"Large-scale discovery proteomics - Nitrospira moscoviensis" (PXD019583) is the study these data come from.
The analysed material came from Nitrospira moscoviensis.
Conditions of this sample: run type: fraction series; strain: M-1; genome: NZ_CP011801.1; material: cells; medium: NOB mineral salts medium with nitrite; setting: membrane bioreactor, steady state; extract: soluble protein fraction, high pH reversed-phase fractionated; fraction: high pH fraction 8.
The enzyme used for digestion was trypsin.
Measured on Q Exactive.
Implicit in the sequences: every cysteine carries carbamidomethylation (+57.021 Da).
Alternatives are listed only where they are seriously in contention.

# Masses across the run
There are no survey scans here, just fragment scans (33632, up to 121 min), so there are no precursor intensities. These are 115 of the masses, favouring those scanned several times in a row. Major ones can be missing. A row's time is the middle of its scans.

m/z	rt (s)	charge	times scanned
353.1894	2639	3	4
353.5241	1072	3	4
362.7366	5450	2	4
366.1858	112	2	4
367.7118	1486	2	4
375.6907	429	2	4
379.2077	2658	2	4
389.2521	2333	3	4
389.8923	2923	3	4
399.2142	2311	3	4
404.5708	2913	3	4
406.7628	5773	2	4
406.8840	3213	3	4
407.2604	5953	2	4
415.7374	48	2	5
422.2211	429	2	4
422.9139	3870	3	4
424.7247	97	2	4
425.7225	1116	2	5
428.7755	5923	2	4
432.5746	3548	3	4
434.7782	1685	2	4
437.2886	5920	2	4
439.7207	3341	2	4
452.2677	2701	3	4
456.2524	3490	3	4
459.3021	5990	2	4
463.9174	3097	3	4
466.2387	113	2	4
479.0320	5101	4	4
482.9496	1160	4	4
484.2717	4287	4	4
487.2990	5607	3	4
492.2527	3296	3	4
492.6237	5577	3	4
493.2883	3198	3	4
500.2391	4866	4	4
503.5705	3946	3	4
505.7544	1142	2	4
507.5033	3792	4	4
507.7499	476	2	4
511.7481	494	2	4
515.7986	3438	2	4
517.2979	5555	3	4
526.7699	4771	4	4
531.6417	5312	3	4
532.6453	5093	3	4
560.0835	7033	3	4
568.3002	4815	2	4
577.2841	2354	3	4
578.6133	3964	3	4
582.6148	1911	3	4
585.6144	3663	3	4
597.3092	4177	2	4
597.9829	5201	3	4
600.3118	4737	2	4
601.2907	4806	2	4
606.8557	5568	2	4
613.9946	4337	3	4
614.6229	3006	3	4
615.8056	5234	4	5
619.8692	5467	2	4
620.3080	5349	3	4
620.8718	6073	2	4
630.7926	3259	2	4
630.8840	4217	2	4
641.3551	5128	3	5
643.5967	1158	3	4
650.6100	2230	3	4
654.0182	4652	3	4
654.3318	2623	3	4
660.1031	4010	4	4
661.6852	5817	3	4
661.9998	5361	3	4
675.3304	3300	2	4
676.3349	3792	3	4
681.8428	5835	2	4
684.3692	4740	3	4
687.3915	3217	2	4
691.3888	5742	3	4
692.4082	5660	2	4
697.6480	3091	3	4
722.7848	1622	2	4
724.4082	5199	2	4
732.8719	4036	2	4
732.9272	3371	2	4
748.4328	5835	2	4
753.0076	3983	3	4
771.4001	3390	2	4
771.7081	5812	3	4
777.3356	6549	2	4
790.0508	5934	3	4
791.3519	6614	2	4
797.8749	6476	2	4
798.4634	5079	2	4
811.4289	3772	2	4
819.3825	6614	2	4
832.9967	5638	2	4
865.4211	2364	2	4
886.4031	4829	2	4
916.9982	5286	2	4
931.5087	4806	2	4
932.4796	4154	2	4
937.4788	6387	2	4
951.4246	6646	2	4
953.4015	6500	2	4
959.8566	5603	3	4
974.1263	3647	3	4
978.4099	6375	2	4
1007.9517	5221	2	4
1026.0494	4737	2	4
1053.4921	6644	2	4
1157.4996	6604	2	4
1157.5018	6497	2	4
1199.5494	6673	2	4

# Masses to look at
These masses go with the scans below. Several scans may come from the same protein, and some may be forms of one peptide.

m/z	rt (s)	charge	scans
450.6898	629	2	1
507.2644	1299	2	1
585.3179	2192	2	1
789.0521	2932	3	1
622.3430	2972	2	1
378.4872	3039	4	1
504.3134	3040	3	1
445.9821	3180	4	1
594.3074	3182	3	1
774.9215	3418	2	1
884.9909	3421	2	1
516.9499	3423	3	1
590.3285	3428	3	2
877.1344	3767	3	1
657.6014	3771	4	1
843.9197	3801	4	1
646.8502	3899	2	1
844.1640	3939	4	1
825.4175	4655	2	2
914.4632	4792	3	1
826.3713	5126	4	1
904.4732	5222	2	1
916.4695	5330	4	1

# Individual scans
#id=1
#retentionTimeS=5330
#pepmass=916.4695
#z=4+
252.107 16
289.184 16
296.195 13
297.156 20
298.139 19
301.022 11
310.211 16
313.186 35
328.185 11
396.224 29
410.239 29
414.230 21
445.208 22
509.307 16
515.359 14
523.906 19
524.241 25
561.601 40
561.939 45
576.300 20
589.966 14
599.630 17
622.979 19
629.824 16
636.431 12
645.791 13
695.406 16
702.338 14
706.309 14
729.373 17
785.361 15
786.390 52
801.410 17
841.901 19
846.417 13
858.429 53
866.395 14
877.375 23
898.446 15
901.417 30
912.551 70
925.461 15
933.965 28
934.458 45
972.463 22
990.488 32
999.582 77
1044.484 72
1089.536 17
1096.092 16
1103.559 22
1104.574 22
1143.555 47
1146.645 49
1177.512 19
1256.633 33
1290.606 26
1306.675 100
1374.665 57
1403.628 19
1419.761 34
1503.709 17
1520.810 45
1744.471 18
Putative peptide: NHGAAAGATLEHSHSQLIALPIVPTSVINEIEGCR
Estimated confidence: 90%
Could also be: -
Source protein: Galactose-1-phosphate uridylyltransferase (galT, A0A0K2GGP8)
Assignments:
| m/z | ion |
|---|---|
| 877.375 | y_7 |
| 1089.536 | y_9 |
| 1374.665 | y_12 |
| 252.107 | b_2 |
| 785.361 | b_16++ |
| 523.906 | b_16+++ |
| 841.901 | b_17++ |
| 561.601 | b_17+++ |
| 898.446 | b_18++ |
| 933.965 | b_19++ |
| 622.979 | b_19+++ |
| 990.488 | b_20++ |
| 972.463 | y_8-H2O |
| 846.417 | b_10-H2O |
| 925.461 | b_19-NH3++ |
| 310.211 | int. PIV |
| 524.241 | b_16+++ isotope |
| 561.939 | b_17+++ isotope |
Probably co-isolated: VNVTLCFSPTQALLAAK [z=2] - y_3 289.184, b_3 313.186, b_4 414.230, y_9 912.551, y_10 999.582, y_11 1146.645, y_12 1306.675, y_13 1419.761, y_14 1520.810

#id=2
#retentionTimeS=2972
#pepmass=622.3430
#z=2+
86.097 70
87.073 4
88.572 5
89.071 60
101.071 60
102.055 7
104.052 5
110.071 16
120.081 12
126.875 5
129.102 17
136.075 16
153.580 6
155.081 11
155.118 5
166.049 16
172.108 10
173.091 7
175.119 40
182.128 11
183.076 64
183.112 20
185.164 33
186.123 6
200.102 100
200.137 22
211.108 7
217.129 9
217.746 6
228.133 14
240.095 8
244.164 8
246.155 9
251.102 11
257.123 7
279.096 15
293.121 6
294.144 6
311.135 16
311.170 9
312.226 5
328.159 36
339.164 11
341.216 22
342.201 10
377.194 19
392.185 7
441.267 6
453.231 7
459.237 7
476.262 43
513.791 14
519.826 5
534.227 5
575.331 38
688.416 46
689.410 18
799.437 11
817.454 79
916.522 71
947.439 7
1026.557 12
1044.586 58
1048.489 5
Putative peptide: AQQVELVVMAR
Estimated confidence: 99%
Could also be: -
Source protein: Formyltetrahydrofolate deformylase (purU, A0A0K2G6V3)
Assignments:
| m/z | ion |
|---|---|
| 175.119 | y_1 |
| 246.155 | y_2 |
| 377.194 | y_3 |
| 476.262 | y_4 |
| 575.331 | y_5 |
| 688.416 | y_6 |
| 817.454 | y_7 |
| 916.522 | y_8 |
| 1044.586 | y_9 |
| 200.102 | b_2 |
| 328.159 | b_3 |
| 459.237 | y_4-NH3 |
| 513.791 | y_9-H2O++ |
| 183.076 | b_2-NH3 |
| 311.135 | b_3-NH3 |
| 172.108 | a_2 |
| 200.137 | int. QV-CO |
| 228.133 | int. QV |
| 257.123 | int. QQ |
| 312.226 | int. LVV |
| 342.201 | int. VEL |
| 441.267 | int. VELV |
| 86.097 | L/I immonium |
| 101.071 | Q immonium |
| 102.055 | E immonium |
| 104.052 | M immonium |

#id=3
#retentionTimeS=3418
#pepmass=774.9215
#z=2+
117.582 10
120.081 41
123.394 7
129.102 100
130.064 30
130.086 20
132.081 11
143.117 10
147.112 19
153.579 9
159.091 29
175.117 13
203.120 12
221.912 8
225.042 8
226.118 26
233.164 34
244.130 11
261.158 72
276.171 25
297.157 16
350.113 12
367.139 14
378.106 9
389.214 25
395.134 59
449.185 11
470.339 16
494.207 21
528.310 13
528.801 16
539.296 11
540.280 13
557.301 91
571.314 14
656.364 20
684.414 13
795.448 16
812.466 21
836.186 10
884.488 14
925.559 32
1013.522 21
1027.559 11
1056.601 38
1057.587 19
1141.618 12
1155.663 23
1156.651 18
Putative peptide: LFFKEDIVPAGANK
Estimated confidence: 99%
Could also be: -
Source protein: NADH-quinone oxidoreductase subunit H (nuoH, A0A0K2G7P7)
Assignments:
| m/z | ion |
|---|---|
| 147.112 | y_1 |
| 389.214 | y_4 |
| 557.301 | y_6 |
| 656.364 | y_7 |
| 884.488 | y_9 |
| 1013.522 | y_10 |
| 1141.618 | y_11 |
| 571.314 | y_11++ |
| 261.158 | b_2 |
| 129.102 | y_1-H2O |
| 130.086 | y_1-NH3 |
| 244.130 | y_2-NH3 |
| 540.280 | y_6-NH3 |
| 233.164 | a_2 |
| 226.118 | int. PAG |
| 120.081 | F immonium |

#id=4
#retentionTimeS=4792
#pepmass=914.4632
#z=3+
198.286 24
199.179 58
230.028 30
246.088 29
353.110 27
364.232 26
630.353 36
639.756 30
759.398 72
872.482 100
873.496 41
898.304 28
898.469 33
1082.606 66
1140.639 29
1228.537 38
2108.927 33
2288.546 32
Putative peptide: IIGATAHYATEDLDEGPIIEQDVIR with an M+2 precursor
Estimated confidence: 60%
Could also be: -
Source protein: Formyltetrahydrofolate deformylase (purU, A0A0K2G6V3), if the peptide is right
Assignments:
| m/z | ion |
|---|---|
| 630.353 | y_5 |
| 759.398 | y_6 |
| 872.482 | y_7 |
| 1082.606 | y_9 |
| 898.469 | b_9 |
| 199.179 | a_2 |

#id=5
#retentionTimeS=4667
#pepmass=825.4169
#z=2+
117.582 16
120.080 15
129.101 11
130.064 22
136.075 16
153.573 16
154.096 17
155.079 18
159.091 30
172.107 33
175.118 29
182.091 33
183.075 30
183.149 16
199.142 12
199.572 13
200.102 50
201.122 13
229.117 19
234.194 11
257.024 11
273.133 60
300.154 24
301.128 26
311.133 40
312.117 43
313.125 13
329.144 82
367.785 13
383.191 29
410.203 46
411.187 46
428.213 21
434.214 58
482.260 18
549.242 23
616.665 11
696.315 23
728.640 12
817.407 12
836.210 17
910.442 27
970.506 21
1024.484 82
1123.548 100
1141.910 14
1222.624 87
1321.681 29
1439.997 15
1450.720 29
Putative peptide: QAEVVVNTIFDCVR
Estimated confidence: 99%
Could also be: -
Source protein: Integration host factor (IHF), DNA-binding protein, beta subunit (ihfB, A0A0K2G866)
Assignments:
| m/z | ion |
|---|---|
| 175.118 | y_1 |
| 434.214 | y_3 |
| 549.242 | y_4 |
| 696.315 | y_5 |
| 910.442 | y_7 |
| 1024.484 | y_8 |
| 1123.548 | y_9 |
| 1222.624 | y_10 |
| 1321.681 | y_11 |
| 1450.720 | y_12 |
| 200.102 | b_2 |
| 329.144 | b_3 |
| 428.213 | b_4 |
| 182.091 | b_2-H2O |
| 183.075 | b_2-NH3 |
| 311.133 | b_3-H2O |
| 312.117 | b_3-NH3 |
| 410.203 | b_4-H2O |
| 411.187 | b_4-NH3 |
| 172.107 | a_2 |
| 199.142 | int. VV |
| 201.122 | int. EV-CO |
| 229.117 | int. EV |
| 300.154 | int. AEV |
| 120.080 | F immonium |

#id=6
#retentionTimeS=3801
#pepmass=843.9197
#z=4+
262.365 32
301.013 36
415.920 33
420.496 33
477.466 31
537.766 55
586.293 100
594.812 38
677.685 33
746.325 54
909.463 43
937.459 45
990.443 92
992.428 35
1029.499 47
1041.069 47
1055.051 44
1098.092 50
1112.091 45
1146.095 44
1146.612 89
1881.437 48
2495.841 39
Putative peptide: NGRPHEFVHLQPARPISTALCPFCPGQER with an M+1 precursor
Estimated confidence: 60%
Could also be: -
Source protein: Galactose-1-phosphate uridylyltransferase (galT, A0A0K2GGP8), if the peptide is right
Assignments:
| m/z | ion |
|---|---|
| 586.293 | y_5 |
| 746.325 | y_6 |
| 990.443 | y_8 |
| 937.459 | b_8 |
| 537.766 | b_9++ |
| 1055.051 | b_19++ |
| 909.463 | a_8 |

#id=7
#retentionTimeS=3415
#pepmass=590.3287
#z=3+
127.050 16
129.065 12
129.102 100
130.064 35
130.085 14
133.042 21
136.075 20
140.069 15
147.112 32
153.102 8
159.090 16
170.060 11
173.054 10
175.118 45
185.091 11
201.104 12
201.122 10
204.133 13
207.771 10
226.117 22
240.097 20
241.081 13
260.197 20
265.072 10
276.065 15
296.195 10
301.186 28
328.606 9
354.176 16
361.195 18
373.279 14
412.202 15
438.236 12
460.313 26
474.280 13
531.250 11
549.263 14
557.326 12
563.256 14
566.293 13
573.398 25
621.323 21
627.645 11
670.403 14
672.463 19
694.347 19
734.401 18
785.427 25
Putative peptide: ETKPQQEQQVLSLLK
Estimated confidence: 90%
Could also be: -
Source protein: Formyltetrahydrofolate deformylase (purU, A0A0K2G6V3)
Assignments:
| m/z | ion |
|---|---|
| 147.112 | y_1 |
| 260.197 | y_2 |
| 373.279 | y_3 |
| 460.313 | y_4 |
| 573.398 | y_5 |
| 672.463 | y_6 |
| 549.263 | b_9++ |
| 129.102 | y_1-H2O |
| 130.085 | y_1-NH3 |
| 438.236 | b_4-H2O |
| 566.293 | b_5-H2O |
| 694.347 | b_6-H2O |
| 412.202 | b_7-H2O++ |
| 354.176 | int. PQQ |

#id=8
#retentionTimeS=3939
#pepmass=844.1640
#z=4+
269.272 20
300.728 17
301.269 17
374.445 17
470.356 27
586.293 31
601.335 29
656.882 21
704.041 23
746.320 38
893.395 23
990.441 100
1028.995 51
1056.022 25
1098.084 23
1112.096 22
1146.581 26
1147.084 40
Putative peptide: N(+0.98)GRPHEFVHLQPARPISTALCPFCPGQER with an M+1 precursor
Estimated confidence: 85%
Could also be: NGRPHEFVHLQ(+0.98)PARPISTALCPFCPGQER with an M+1 precursor 5%
Source protein: Galactose-1-phosphate uridylyltransferase (galT, A0A0K2GGP8)
Assignments for the leading candidate:
| m/z | ion |
|---|---|
| 586.293 | y_5 |
| 746.320 | y_6 |
| 893.395 | y_7 |
| 990.441 | y_8 |
| 1028.995 | y_18++ |
| 704.041 | b_19+++ |
| 1112.096 | b_20++ |

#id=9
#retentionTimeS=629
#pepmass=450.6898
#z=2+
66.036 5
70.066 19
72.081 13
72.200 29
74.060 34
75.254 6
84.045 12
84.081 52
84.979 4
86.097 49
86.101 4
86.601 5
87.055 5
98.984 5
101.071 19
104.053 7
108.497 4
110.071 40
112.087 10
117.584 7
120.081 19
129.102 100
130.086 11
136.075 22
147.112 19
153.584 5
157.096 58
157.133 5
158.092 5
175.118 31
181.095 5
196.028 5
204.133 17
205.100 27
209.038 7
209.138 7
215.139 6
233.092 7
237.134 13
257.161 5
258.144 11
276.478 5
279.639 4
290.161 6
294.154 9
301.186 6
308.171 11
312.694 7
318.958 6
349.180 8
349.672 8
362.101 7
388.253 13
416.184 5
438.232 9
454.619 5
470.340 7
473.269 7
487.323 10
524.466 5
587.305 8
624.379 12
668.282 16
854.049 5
Putative peptide: TMDDYQK
Estimated confidence: 75%
Could also be: -
Source protein: Putative periplasmic serine endoprotease DegP-like (htrA, A0A0K2GGK4), if the peptide is right
Assignments:
| m/z | ion |
|---|---|
| 147.112 | y_1 |
| 438.232 | y_3 |
| 668.282 | y_5 |
| 233.092 | b_2 |
| 129.102 | y_1-H2O |
| 130.086 | y_1-NH3 |
| 257.161 | y_2-H2O |
| 258.144 | y_2-NH3 |
| 74.060 | a_1 |
| 205.100 | a_2 |
| 84.045 | Q-NH3 immonium |
| 84.081 | K-NH3 immonium |
| 101.071 | Q immonium |
| 104.053 | M immonium |
| 136.075 | Y immonium |

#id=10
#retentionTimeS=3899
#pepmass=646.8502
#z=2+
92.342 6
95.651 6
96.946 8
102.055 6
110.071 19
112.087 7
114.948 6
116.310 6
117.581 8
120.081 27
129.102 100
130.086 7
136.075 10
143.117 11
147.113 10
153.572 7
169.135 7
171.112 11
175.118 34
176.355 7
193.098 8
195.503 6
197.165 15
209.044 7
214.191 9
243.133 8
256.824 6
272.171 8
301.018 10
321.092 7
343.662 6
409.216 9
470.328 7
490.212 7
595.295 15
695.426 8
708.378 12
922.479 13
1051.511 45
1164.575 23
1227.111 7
Putative peptide: KIEDVLWAYR
Estimated confidence: 99%
Could also be: -
Source protein: Galactose-1-phosphate uridylyltransferase (galT, A0A0K2GGP8)
Assignments:
| m/z | ion |
|---|---|
| 175.118 | y_1 |
| 409.216 | y_3 |
| 595.295 | y_4 |
| 708.378 | y_5 |
| 922.479 | y_7 |
| 1051.511 | y_8 |
| 214.191 | a_2 |
| 102.055 | E immonium |
| 112.087 | R-NH3 immonium |
| 136.075 | Y immonium |

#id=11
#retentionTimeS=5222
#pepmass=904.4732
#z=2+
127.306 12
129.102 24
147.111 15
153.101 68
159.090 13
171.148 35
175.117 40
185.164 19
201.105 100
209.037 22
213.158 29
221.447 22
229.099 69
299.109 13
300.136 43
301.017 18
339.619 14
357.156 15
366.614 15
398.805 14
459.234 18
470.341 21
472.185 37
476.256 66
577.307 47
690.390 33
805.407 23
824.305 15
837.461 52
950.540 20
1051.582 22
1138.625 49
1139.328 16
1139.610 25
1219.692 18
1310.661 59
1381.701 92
Putative peptide: VVPMAGDSTLFITPGFR
Estimated confidence: 99%
Could also be: -
Source protein: S-adenosylmethionine:tRNA ribosyltransferase-isomerase (queA, A0A0K2G8N3)
Assignments:
| m/z | ion |
|---|---|
| 175.117 | y_1 |
| 476.256 | y_4 |
| 577.307 | y_5 |
| 690.390 | y_6 |
| 837.461 | y_7 |
| 950.540 | y_8 |
| 1051.582 | y_9 |
| 1138.625 | y_10 |
| 1310.661 | y_12 |
| 1381.701 | y_13 |
| 805.407 | y_15++ |
| 459.234 | y_4-NH3 |
| 171.148 | a_2 |
| 201.105 | int. PM-CO |
| 229.099 | int. PM |
| 300.136 | int. PMA |
| 357.156 | int. PMAG |
| 472.185 | int. PMAGD |

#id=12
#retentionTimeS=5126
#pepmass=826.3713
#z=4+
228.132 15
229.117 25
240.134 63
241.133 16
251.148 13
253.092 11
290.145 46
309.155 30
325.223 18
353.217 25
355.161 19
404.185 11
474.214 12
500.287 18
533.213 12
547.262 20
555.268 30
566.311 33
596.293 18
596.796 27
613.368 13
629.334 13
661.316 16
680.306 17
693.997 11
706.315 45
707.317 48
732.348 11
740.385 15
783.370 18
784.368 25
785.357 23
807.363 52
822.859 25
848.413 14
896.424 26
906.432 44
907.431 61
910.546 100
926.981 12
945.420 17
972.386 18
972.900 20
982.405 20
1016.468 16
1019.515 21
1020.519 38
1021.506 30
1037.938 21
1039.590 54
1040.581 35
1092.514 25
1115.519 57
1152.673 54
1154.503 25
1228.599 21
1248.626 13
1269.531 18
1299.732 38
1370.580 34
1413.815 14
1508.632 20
Putative peptide: VAGFIHDFGGNILDSDHHTDEETNDFLMR
Estimated confidence: 90%
Could also be: -
Source protein: Formyltetrahydrofolate deformylase (purU, A0A0K2G6V3)
Assignments:
| m/z | ion |
|---|---|
| 566.311 | y_4 |
| 896.424 | y_7 |
| 1154.503 | y_9 |
| 1269.531 | y_10 |
| 1370.580 | y_11 |
| 822.859 | y_13++ |
| 1037.938 | y_17++ |
| 228.132 | b_3 |
| 1115.519 | b_11 |
| 1228.599 | b_12 |
| 972.386 | y_16-H2O++ |

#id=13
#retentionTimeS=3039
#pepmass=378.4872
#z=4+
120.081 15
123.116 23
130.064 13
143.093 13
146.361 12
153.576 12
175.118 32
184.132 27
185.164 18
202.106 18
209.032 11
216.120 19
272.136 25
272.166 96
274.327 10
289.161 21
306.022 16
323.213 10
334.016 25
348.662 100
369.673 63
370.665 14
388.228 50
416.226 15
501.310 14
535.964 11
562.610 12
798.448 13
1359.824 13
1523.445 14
Putative peptide: IKKDELAVLLVNR
Estimated confidence: 90%
Could also be: -
Source protein: Putative periplasmic serine endoprotease DegP-like (htrA, A0A0K2GGK4)
Assignments:
| m/z | ion |
|---|---|
| 175.118 | y_1 |
| 289.161 | y_2 |
| 388.228 | y_3 |
| 501.310 | y_4 |
| 272.136 | y_2-NH3 |

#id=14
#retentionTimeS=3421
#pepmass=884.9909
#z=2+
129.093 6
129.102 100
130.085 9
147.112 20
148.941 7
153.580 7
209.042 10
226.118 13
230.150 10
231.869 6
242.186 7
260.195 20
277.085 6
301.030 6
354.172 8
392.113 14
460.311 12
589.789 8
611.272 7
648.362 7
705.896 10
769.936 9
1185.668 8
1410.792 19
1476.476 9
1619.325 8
The same neutral mass as scan 7, at another charge and at about the same time. The peaks in common include scan 7's y_1, y_2 and y_4.
Putative peptide: ETKPQQEQQVLSLLK
Estimated confidence: 90%
Could also be: -
Source protein: Formyltetrahydrofolate deformylase (purU, A0A0K2G6V3)
Assignments:
| m/z | ion |
|---|---|
| 147.112 | y_1 |
| 260.195 | y_2 |
| 460.311 | y_4 |
| 1185.668 | y_10 |
| 1410.792 | y_12 |
| 705.896 | y_12++ |
| 769.936 | y_13++ |
| 129.102 | y_1-H2O |
| 130.085 | y_1-NH3 |
| 242.186 | y_2-H2O |
| 648.362 | y_11-H2O++ |
| 589.789 | b_10-H2O++ |
| 354.172 | int. PQQ |
| 611.272 | int. PQQEQ |

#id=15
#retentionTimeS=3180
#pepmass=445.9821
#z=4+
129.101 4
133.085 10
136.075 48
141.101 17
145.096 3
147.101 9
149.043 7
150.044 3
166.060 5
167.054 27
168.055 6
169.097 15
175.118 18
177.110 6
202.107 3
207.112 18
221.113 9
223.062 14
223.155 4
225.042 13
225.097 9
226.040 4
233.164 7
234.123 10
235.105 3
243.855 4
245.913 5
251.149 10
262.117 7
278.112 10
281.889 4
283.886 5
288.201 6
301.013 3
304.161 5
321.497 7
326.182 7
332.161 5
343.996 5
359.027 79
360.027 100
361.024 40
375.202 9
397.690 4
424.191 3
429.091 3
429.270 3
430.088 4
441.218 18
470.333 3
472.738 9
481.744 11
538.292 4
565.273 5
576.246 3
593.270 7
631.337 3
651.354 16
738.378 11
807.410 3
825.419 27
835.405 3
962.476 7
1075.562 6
Putative peptide: PAYNFILHSSPLHER
Estimated confidence: 99%
Could also be: -
Source protein: Galactose-1-phosphate uridylyltransferase (galT, A0A0K2GGP8)
Assignments:
| m/z | ion |
|---|---|
| 175.118 | y_1 |
| 304.161 | y_2 |
| 441.218 | y_3 |
| 221.113 | y_3++ |
| 651.354 | y_5 |
| 326.182 | y_5++ |
| 825.419 | y_7 |
| 962.476 | y_8 |
| 481.744 | y_8++ |
| 321.497 | y_8+++ |
| 1075.562 | y_9 |
| 169.097 | b_2 |
| 332.161 | b_3 |
| 593.270 | b_5 |
| 424.191 | y_3-NH3 |
| 807.410 | y_7-H2O |
| 472.738 | y_8-H2O++ |
| 576.246 | b_5-NH3 |
| 141.101 | a_2 |
| 565.273 | a_5 |
| 375.202 | int. NFI |
| 136.075 | Y immonium |

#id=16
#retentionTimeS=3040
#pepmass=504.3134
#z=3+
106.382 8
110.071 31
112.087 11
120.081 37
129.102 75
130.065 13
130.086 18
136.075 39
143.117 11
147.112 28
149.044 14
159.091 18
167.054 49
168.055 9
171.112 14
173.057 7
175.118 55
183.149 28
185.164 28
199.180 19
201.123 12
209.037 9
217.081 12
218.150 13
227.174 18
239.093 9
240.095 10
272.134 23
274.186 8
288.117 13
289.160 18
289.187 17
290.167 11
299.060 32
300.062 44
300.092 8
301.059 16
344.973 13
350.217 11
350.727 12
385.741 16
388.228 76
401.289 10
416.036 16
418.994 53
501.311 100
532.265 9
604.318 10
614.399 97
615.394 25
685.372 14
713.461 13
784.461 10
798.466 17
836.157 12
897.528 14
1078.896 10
The same neutral mass as scan 13, in a different charge state and at about the same time. Shared peaks include that scan's y_1, y_2, y_3 and y_4.
Putative peptide: IKKDELAVLLVNR
Estimated confidence: 98%
Could also be: -
Source protein: Putative periplasmic serine endoprotease DegP-like (htrA, A0A0K2GGK4)
Assignments:
| m/z | ion |
|---|---|
| 175.118 | y_1 |
| 289.160 | y_2 |
| 388.228 | y_3 |
| 501.311 | y_4 |
| 614.399 | y_5 |
| 713.461 | y_6 |
| 798.466 | b_7 |
| 897.528 | b_8 |
| 272.134 | y_2-NH3 |
| 112.087 | R-NH3 immonium |

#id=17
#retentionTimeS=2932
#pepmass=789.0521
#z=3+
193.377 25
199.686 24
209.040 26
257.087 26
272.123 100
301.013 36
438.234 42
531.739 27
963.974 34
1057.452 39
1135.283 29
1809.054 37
Putative peptide: GDVIQEVNREPVKTMDDYQK with an M+1 precursor
Estimated confidence: 60%
Could also be: -
Source protein: Putative periplasmic serine endoprotease DegP-like (htrA, A0A0K2GGK4), if the peptide is right
Assignments:
| m/z | ion |
|---|---|
| 438.234 | y_3 |
| 272.123 | b_3 |
| 963.974 | b_17++ |

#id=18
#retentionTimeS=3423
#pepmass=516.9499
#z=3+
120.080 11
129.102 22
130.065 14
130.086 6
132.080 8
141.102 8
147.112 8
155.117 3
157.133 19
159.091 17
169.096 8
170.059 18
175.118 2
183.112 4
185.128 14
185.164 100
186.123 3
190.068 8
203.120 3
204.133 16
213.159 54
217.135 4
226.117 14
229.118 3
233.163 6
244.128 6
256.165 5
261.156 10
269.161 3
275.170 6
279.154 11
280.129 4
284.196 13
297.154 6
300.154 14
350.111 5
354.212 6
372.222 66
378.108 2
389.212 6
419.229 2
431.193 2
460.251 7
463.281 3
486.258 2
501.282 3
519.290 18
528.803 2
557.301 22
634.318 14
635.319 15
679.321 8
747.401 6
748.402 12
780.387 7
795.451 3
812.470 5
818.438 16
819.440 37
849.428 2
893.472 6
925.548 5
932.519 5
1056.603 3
Same neutral mass as scan 3, in a different charge state and at about the same time. Shared peaks include that scan's b_2, y_1, y_4 and y_6.
Putative peptide: LFFKEDIVPAGANK
Estimated confidence: 99%
Could also be: -
Source protein: NADH-quinone oxidoreductase subunit H (nuoH, A0A0K2G7P7)
Assignments:
| m/z | ion |
|---|---|
| 147.112 | y_1 |
| 389.212 | y_4 |
| 460.251 | y_5 |
| 557.301 | y_6 |
| 279.154 | y_6++ |
| 261.156 | b_2 |
| 780.387 | b_6 |
| 893.472 | b_7 |
| 129.102 | y_1-H2O |
| 130.086 | y_1-NH3 |
| 244.128 | y_2-NH3 |
| 519.290 | b_4-NH3 |
| 233.163 | a_2 |
| 120.080 | F immonium |
Probably co-isolated: VLAIDFPAGK [z=2] - y_2 204.133, b_2 213.159, y_3 275.170, b_3 284.196, y_4 372.222, y_6 634.318, y_7 747.401, y_8 818.438

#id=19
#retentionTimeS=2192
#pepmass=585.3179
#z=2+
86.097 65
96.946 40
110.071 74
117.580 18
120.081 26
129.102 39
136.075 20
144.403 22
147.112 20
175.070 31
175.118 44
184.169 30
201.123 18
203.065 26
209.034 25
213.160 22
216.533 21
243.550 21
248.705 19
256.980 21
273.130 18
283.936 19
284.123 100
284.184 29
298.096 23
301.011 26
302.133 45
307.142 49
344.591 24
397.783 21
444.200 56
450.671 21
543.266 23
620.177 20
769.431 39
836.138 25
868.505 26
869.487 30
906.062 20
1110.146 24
Putative peptide: DSVVLLVHCK
Estimated confidence: 99%
Could also be: -
Source protein: Formyltetrahydrofolate deformylase (purU, A0A0K2G6V3)
Assignments:
| m/z | ion |
|---|---|
| 147.112 | y_1 |
| 307.142 | y_2 |
| 444.200 | y_3 |
| 543.266 | y_4 |
| 769.431 | y_6 |
| 868.505 | y_7 |
| 203.065 | b_2 |
| 302.133 | b_3 |
| 129.102 | y_1-H2O |
| 284.123 | b_3-H2O |
| 175.070 | a_2 |
| 213.160 | int. VL |
| 298.096 | int. HC |
| 86.097 | L/I immonium |
| 110.071 | H immonium |

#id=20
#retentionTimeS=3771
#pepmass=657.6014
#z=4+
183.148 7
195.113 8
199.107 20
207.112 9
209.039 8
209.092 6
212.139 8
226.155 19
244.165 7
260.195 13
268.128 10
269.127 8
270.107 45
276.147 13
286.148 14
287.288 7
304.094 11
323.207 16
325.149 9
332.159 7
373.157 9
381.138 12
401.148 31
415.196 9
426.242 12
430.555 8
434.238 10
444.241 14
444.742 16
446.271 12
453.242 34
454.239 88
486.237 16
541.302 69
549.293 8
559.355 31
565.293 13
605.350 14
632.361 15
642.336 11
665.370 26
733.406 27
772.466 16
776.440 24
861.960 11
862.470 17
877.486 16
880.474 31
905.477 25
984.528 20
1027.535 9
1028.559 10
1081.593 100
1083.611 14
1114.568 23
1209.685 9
Putative peptide: REPAPPKEPGDMIKPPDNVLASLR
Estimated confidence: 90%
Could also be: -
Source protein: Putative periplasmic serine endoprotease DegP-like (htrA, A0A0K2GGK4)
Assignments:
| m/z | ion |
|---|---|
| 446.271 | y_4 |
| 559.355 | y_5 |
| 772.466 | y_7 |
| 984.528 | y_9 |
| 1081.593 | y_10 |
| 541.302 | y_10++ |
| 1209.685 | y_11 |
| 605.350 | y_11++ |
| 861.960 | y_16++ |
| 286.148 | b_2 |
| 454.239 | b_4 |
| 276.147 | b_5++ |
| 776.440 | b_7 |
| 905.477 | b_8 |
| 453.242 | b_8++ |
| 269.127 | b_2-NH3 |
| 444.241 | b_8-H2O++ |
| 426.242 | a_4 |
| 877.486 | a_8 |
| 195.113 | int. PP |
| 226.155 | int. PK |
| 270.107 | int. PGD |
| 304.094 | int. GDM |
| 323.207 | int. PPK |
| 401.148 | int. PGDM |
Probably co-isolated: TPSFFTGSEVIK [z=2] - b_2 199.107, y_2 260.195, y_6 632.361, y_7 733.406, y_8 880.474, y_9 1027.535, y_10 1114.568

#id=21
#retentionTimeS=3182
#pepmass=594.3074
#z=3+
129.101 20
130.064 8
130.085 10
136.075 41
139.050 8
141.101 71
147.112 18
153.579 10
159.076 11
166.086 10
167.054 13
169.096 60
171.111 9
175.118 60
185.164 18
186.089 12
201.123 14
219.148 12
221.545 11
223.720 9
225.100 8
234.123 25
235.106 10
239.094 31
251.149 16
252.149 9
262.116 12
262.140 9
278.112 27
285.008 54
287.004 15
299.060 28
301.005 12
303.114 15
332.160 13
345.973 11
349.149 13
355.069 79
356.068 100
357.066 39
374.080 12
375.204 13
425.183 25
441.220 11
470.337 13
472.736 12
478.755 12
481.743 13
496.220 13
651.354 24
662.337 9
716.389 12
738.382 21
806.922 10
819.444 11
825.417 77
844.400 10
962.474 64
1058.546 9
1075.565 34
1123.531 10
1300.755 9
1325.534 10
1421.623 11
The same neutral mass as scan 15, in a different charge state and at about the same time. Recurring here: scan 15's b_3, y_1, y_3, y_5, y_7, y_8, y_8++ and y_9.
Putative peptide: PAYNFILHSSPLHER
Estimated confidence: 99%
Could also be: -
Source protein: Galactose-1-phosphate uridylyltransferase (galT, A0A0K2GGP8)
Assignments:
| m/z | ion |
|---|---|
| 175.118 | y_1 |
| 441.220 | y_3 |
| 651.354 | y_5 |
| 738.382 | y_6 |
| 825.417 | y_7 |
| 962.474 | y_8 |
| 481.743 | y_8++ |
| 1075.565 | y_9 |
| 806.922 | y_13++ |
| 169.096 | b_2 |
| 332.160 | b_3 |
| 819.444 | b_7 |
| 478.755 | b_8++ |
| 472.736 | y_8-H2O++ |
| 1058.546 | y_9-NH3 |
| 716.389 | y_12-H2O++ |
| 662.337 | b_12-NH3++ |
| 141.101 | a_2 |
| 225.100 | int. HS |
| 234.123 | int. NF-CO |
| 235.106 | int. AY |
| 251.149 | int. LH |
| 262.116 | int. NF |
| 278.112 | int. YN |
| 349.149 | int. AYN |
| 375.204 | int. NFI |
| 425.183 | int. YNF |
| 496.220 | int. AYNF |
| 136.075 | Y immonium |

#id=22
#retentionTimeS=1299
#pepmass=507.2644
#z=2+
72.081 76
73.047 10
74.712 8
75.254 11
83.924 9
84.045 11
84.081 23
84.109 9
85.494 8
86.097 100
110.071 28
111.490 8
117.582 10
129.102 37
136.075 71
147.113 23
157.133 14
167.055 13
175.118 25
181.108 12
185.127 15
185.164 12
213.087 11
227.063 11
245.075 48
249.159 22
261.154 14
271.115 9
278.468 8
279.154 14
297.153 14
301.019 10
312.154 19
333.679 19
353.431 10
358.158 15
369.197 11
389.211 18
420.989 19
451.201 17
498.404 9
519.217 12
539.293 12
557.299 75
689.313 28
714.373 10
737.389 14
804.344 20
Relative to scan 18, the neutral mass is about 535.31 Da lighter. The peaks in common include that scan's y_1, y_4, y_6 and y_6++. Shifted by that mass: scan 18's b_6 to 245.075 (b_2 here), b_7 to 358.158 (b_3 here).
Putative peptide: EDIVPAGANK
Estimated confidence: 99%
Could also be: -
Source protein: NADH-quinone oxidoreductase subunit H (nuoH, A0A0K2G7P7)
Assignments:
| m/z | ion |
|---|---|
| 147.113 | y_1 |
| 261.154 | y_2 |
| 389.211 | y_4 |
| 557.299 | y_6 |
| 279.154 | y_6++ |
| 245.075 | b_2 |
| 358.158 | b_3 |
| 129.102 | y_1-H2O |
| 227.063 | b_2-H2O |
| 297.153 | int. PAGA |
| 72.081 | V immonium |
| 84.045 | E-H2O immonium |
| 84.081 | K-NH3 immonium |
| 86.097 | L/I immonium |

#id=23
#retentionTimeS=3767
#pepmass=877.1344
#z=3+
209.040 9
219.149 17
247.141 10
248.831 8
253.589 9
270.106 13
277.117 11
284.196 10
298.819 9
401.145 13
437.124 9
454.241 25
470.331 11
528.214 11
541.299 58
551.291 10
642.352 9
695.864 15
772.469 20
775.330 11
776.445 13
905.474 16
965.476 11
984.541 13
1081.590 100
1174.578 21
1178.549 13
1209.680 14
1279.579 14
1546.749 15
Putative peptide: REPAPPKEPGDMIKPPDNVLASLR with an M+2 precursor
Estimated confidence: 90%
Could also be: -
Source protein: Putative periplasmic serine endoprotease DegP-like (htrA, A0A0K2GGK4)
Assignments:
| m/z | ion |
|---|---|
| 772.469 | y_7 |
| 984.541 | y_9 |
| 1081.590 | y_10 |
| 541.299 | y_10++ |
| 1209.680 | y_11 |
| 454.241 | b_4 |
| 551.291 | b_5 |
| 776.445 | b_7 |
| 905.474 | b_8 |
| 1174.578 | b_11 |
| 270.106 | int. PGD |
| 284.196 | int. VLA |
| 401.145 | int. PGDM |

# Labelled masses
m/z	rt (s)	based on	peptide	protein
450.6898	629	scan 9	TMDDYQK (uncertain)	htrA, if the peptide is right
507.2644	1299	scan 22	EDIVPAGANK	nuoH
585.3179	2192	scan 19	DSVVLLVHCK	purU
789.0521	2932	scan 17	GDVIQEVNREPVKTMDDYQK with an M+1 precursor (uncertain)	htrA, if the peptide is right
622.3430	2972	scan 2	AQQVELVVMAR	purU
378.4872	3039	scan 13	IKKDELAVLLVNR	htrA
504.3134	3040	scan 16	IKKDELAVLLVNR	htrA
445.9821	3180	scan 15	PAYNFILHSSPLHER	galT
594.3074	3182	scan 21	PAYNFILHSSPLHER	galT
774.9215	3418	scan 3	LFFKEDIVPAGANK	nuoH
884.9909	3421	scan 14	ETKPQQEQQVLSLLK	purU
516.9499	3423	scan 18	LFFKEDIVPAGANK	nuoH
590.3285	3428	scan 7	ETKPQQEQQVLSLLK	purU
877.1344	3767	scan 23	REPAPPKEPGDMIKPPDNVLASLR with an M+2 precursor	htrA
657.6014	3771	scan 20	REPAPPKEPGDMIKPPDNVLASLR	htrA
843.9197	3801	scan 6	NGRPHEFVHLQPARPISTALCPFCPGQER with an M+1 precursor (uncertain)	galT, if the peptide is right
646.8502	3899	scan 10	KIEDVLWAYR	galT
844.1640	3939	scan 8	N(+0.98)GRPHEFVHLQPARPISTALCPFCPGQER with an M+1 precursor	galT
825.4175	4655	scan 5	QAEVVVNTIFDCVR	ihfB
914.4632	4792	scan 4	IIGATAHYATEDLDEGPIIEQDVIR with an M+2 precursor (uncertain)	purU, if the peptide is right
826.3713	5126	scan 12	VAGFIHDFGGNILDSDHHTDEETNDFLMR	purU
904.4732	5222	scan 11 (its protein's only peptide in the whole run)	VVPMAGDSTLFITPGFR	queA (rests on one peptide)
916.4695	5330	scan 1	NHGAAAGATLEHSHSQLIALPIVPTSVINEIEGCR	galT

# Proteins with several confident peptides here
- Scans 1, 8, 10, 15 and 21: 4 peptides of Galactose-1-phosphate uridylyltransferase (galT, A0A0K2GGP8). These scans cover residues 21-49, 125-134, 154-188 and 274-288 of its 334 residues. Scan 6 may belong here too.
- Scans 2, 7, 12, 14 and 19: 4 peptides of Formyltetrahydrofolate deformylase (purU, A0A0K2G6V3). These scans cover residues 8-17, 26-54 and 151-176 of its 289 residues. Scan 4 may belong here too.
- Scans 3, 18 and 22: 2 peptides of NADH-quinone oxidoreductase subunit H (nuoH, A0A0K2G7P7). These scans cover residues 64-77 of its 358 residues.
- Scans 13, 16, 20 and 23: 2 peptides of Putative periplasmic serine endoprotease DegP-like (htrA, A0A0K2GGK4). These scans cover residues 393-416 and 480-492 of its 504 residues. Scans 9 and 17 may belong here too.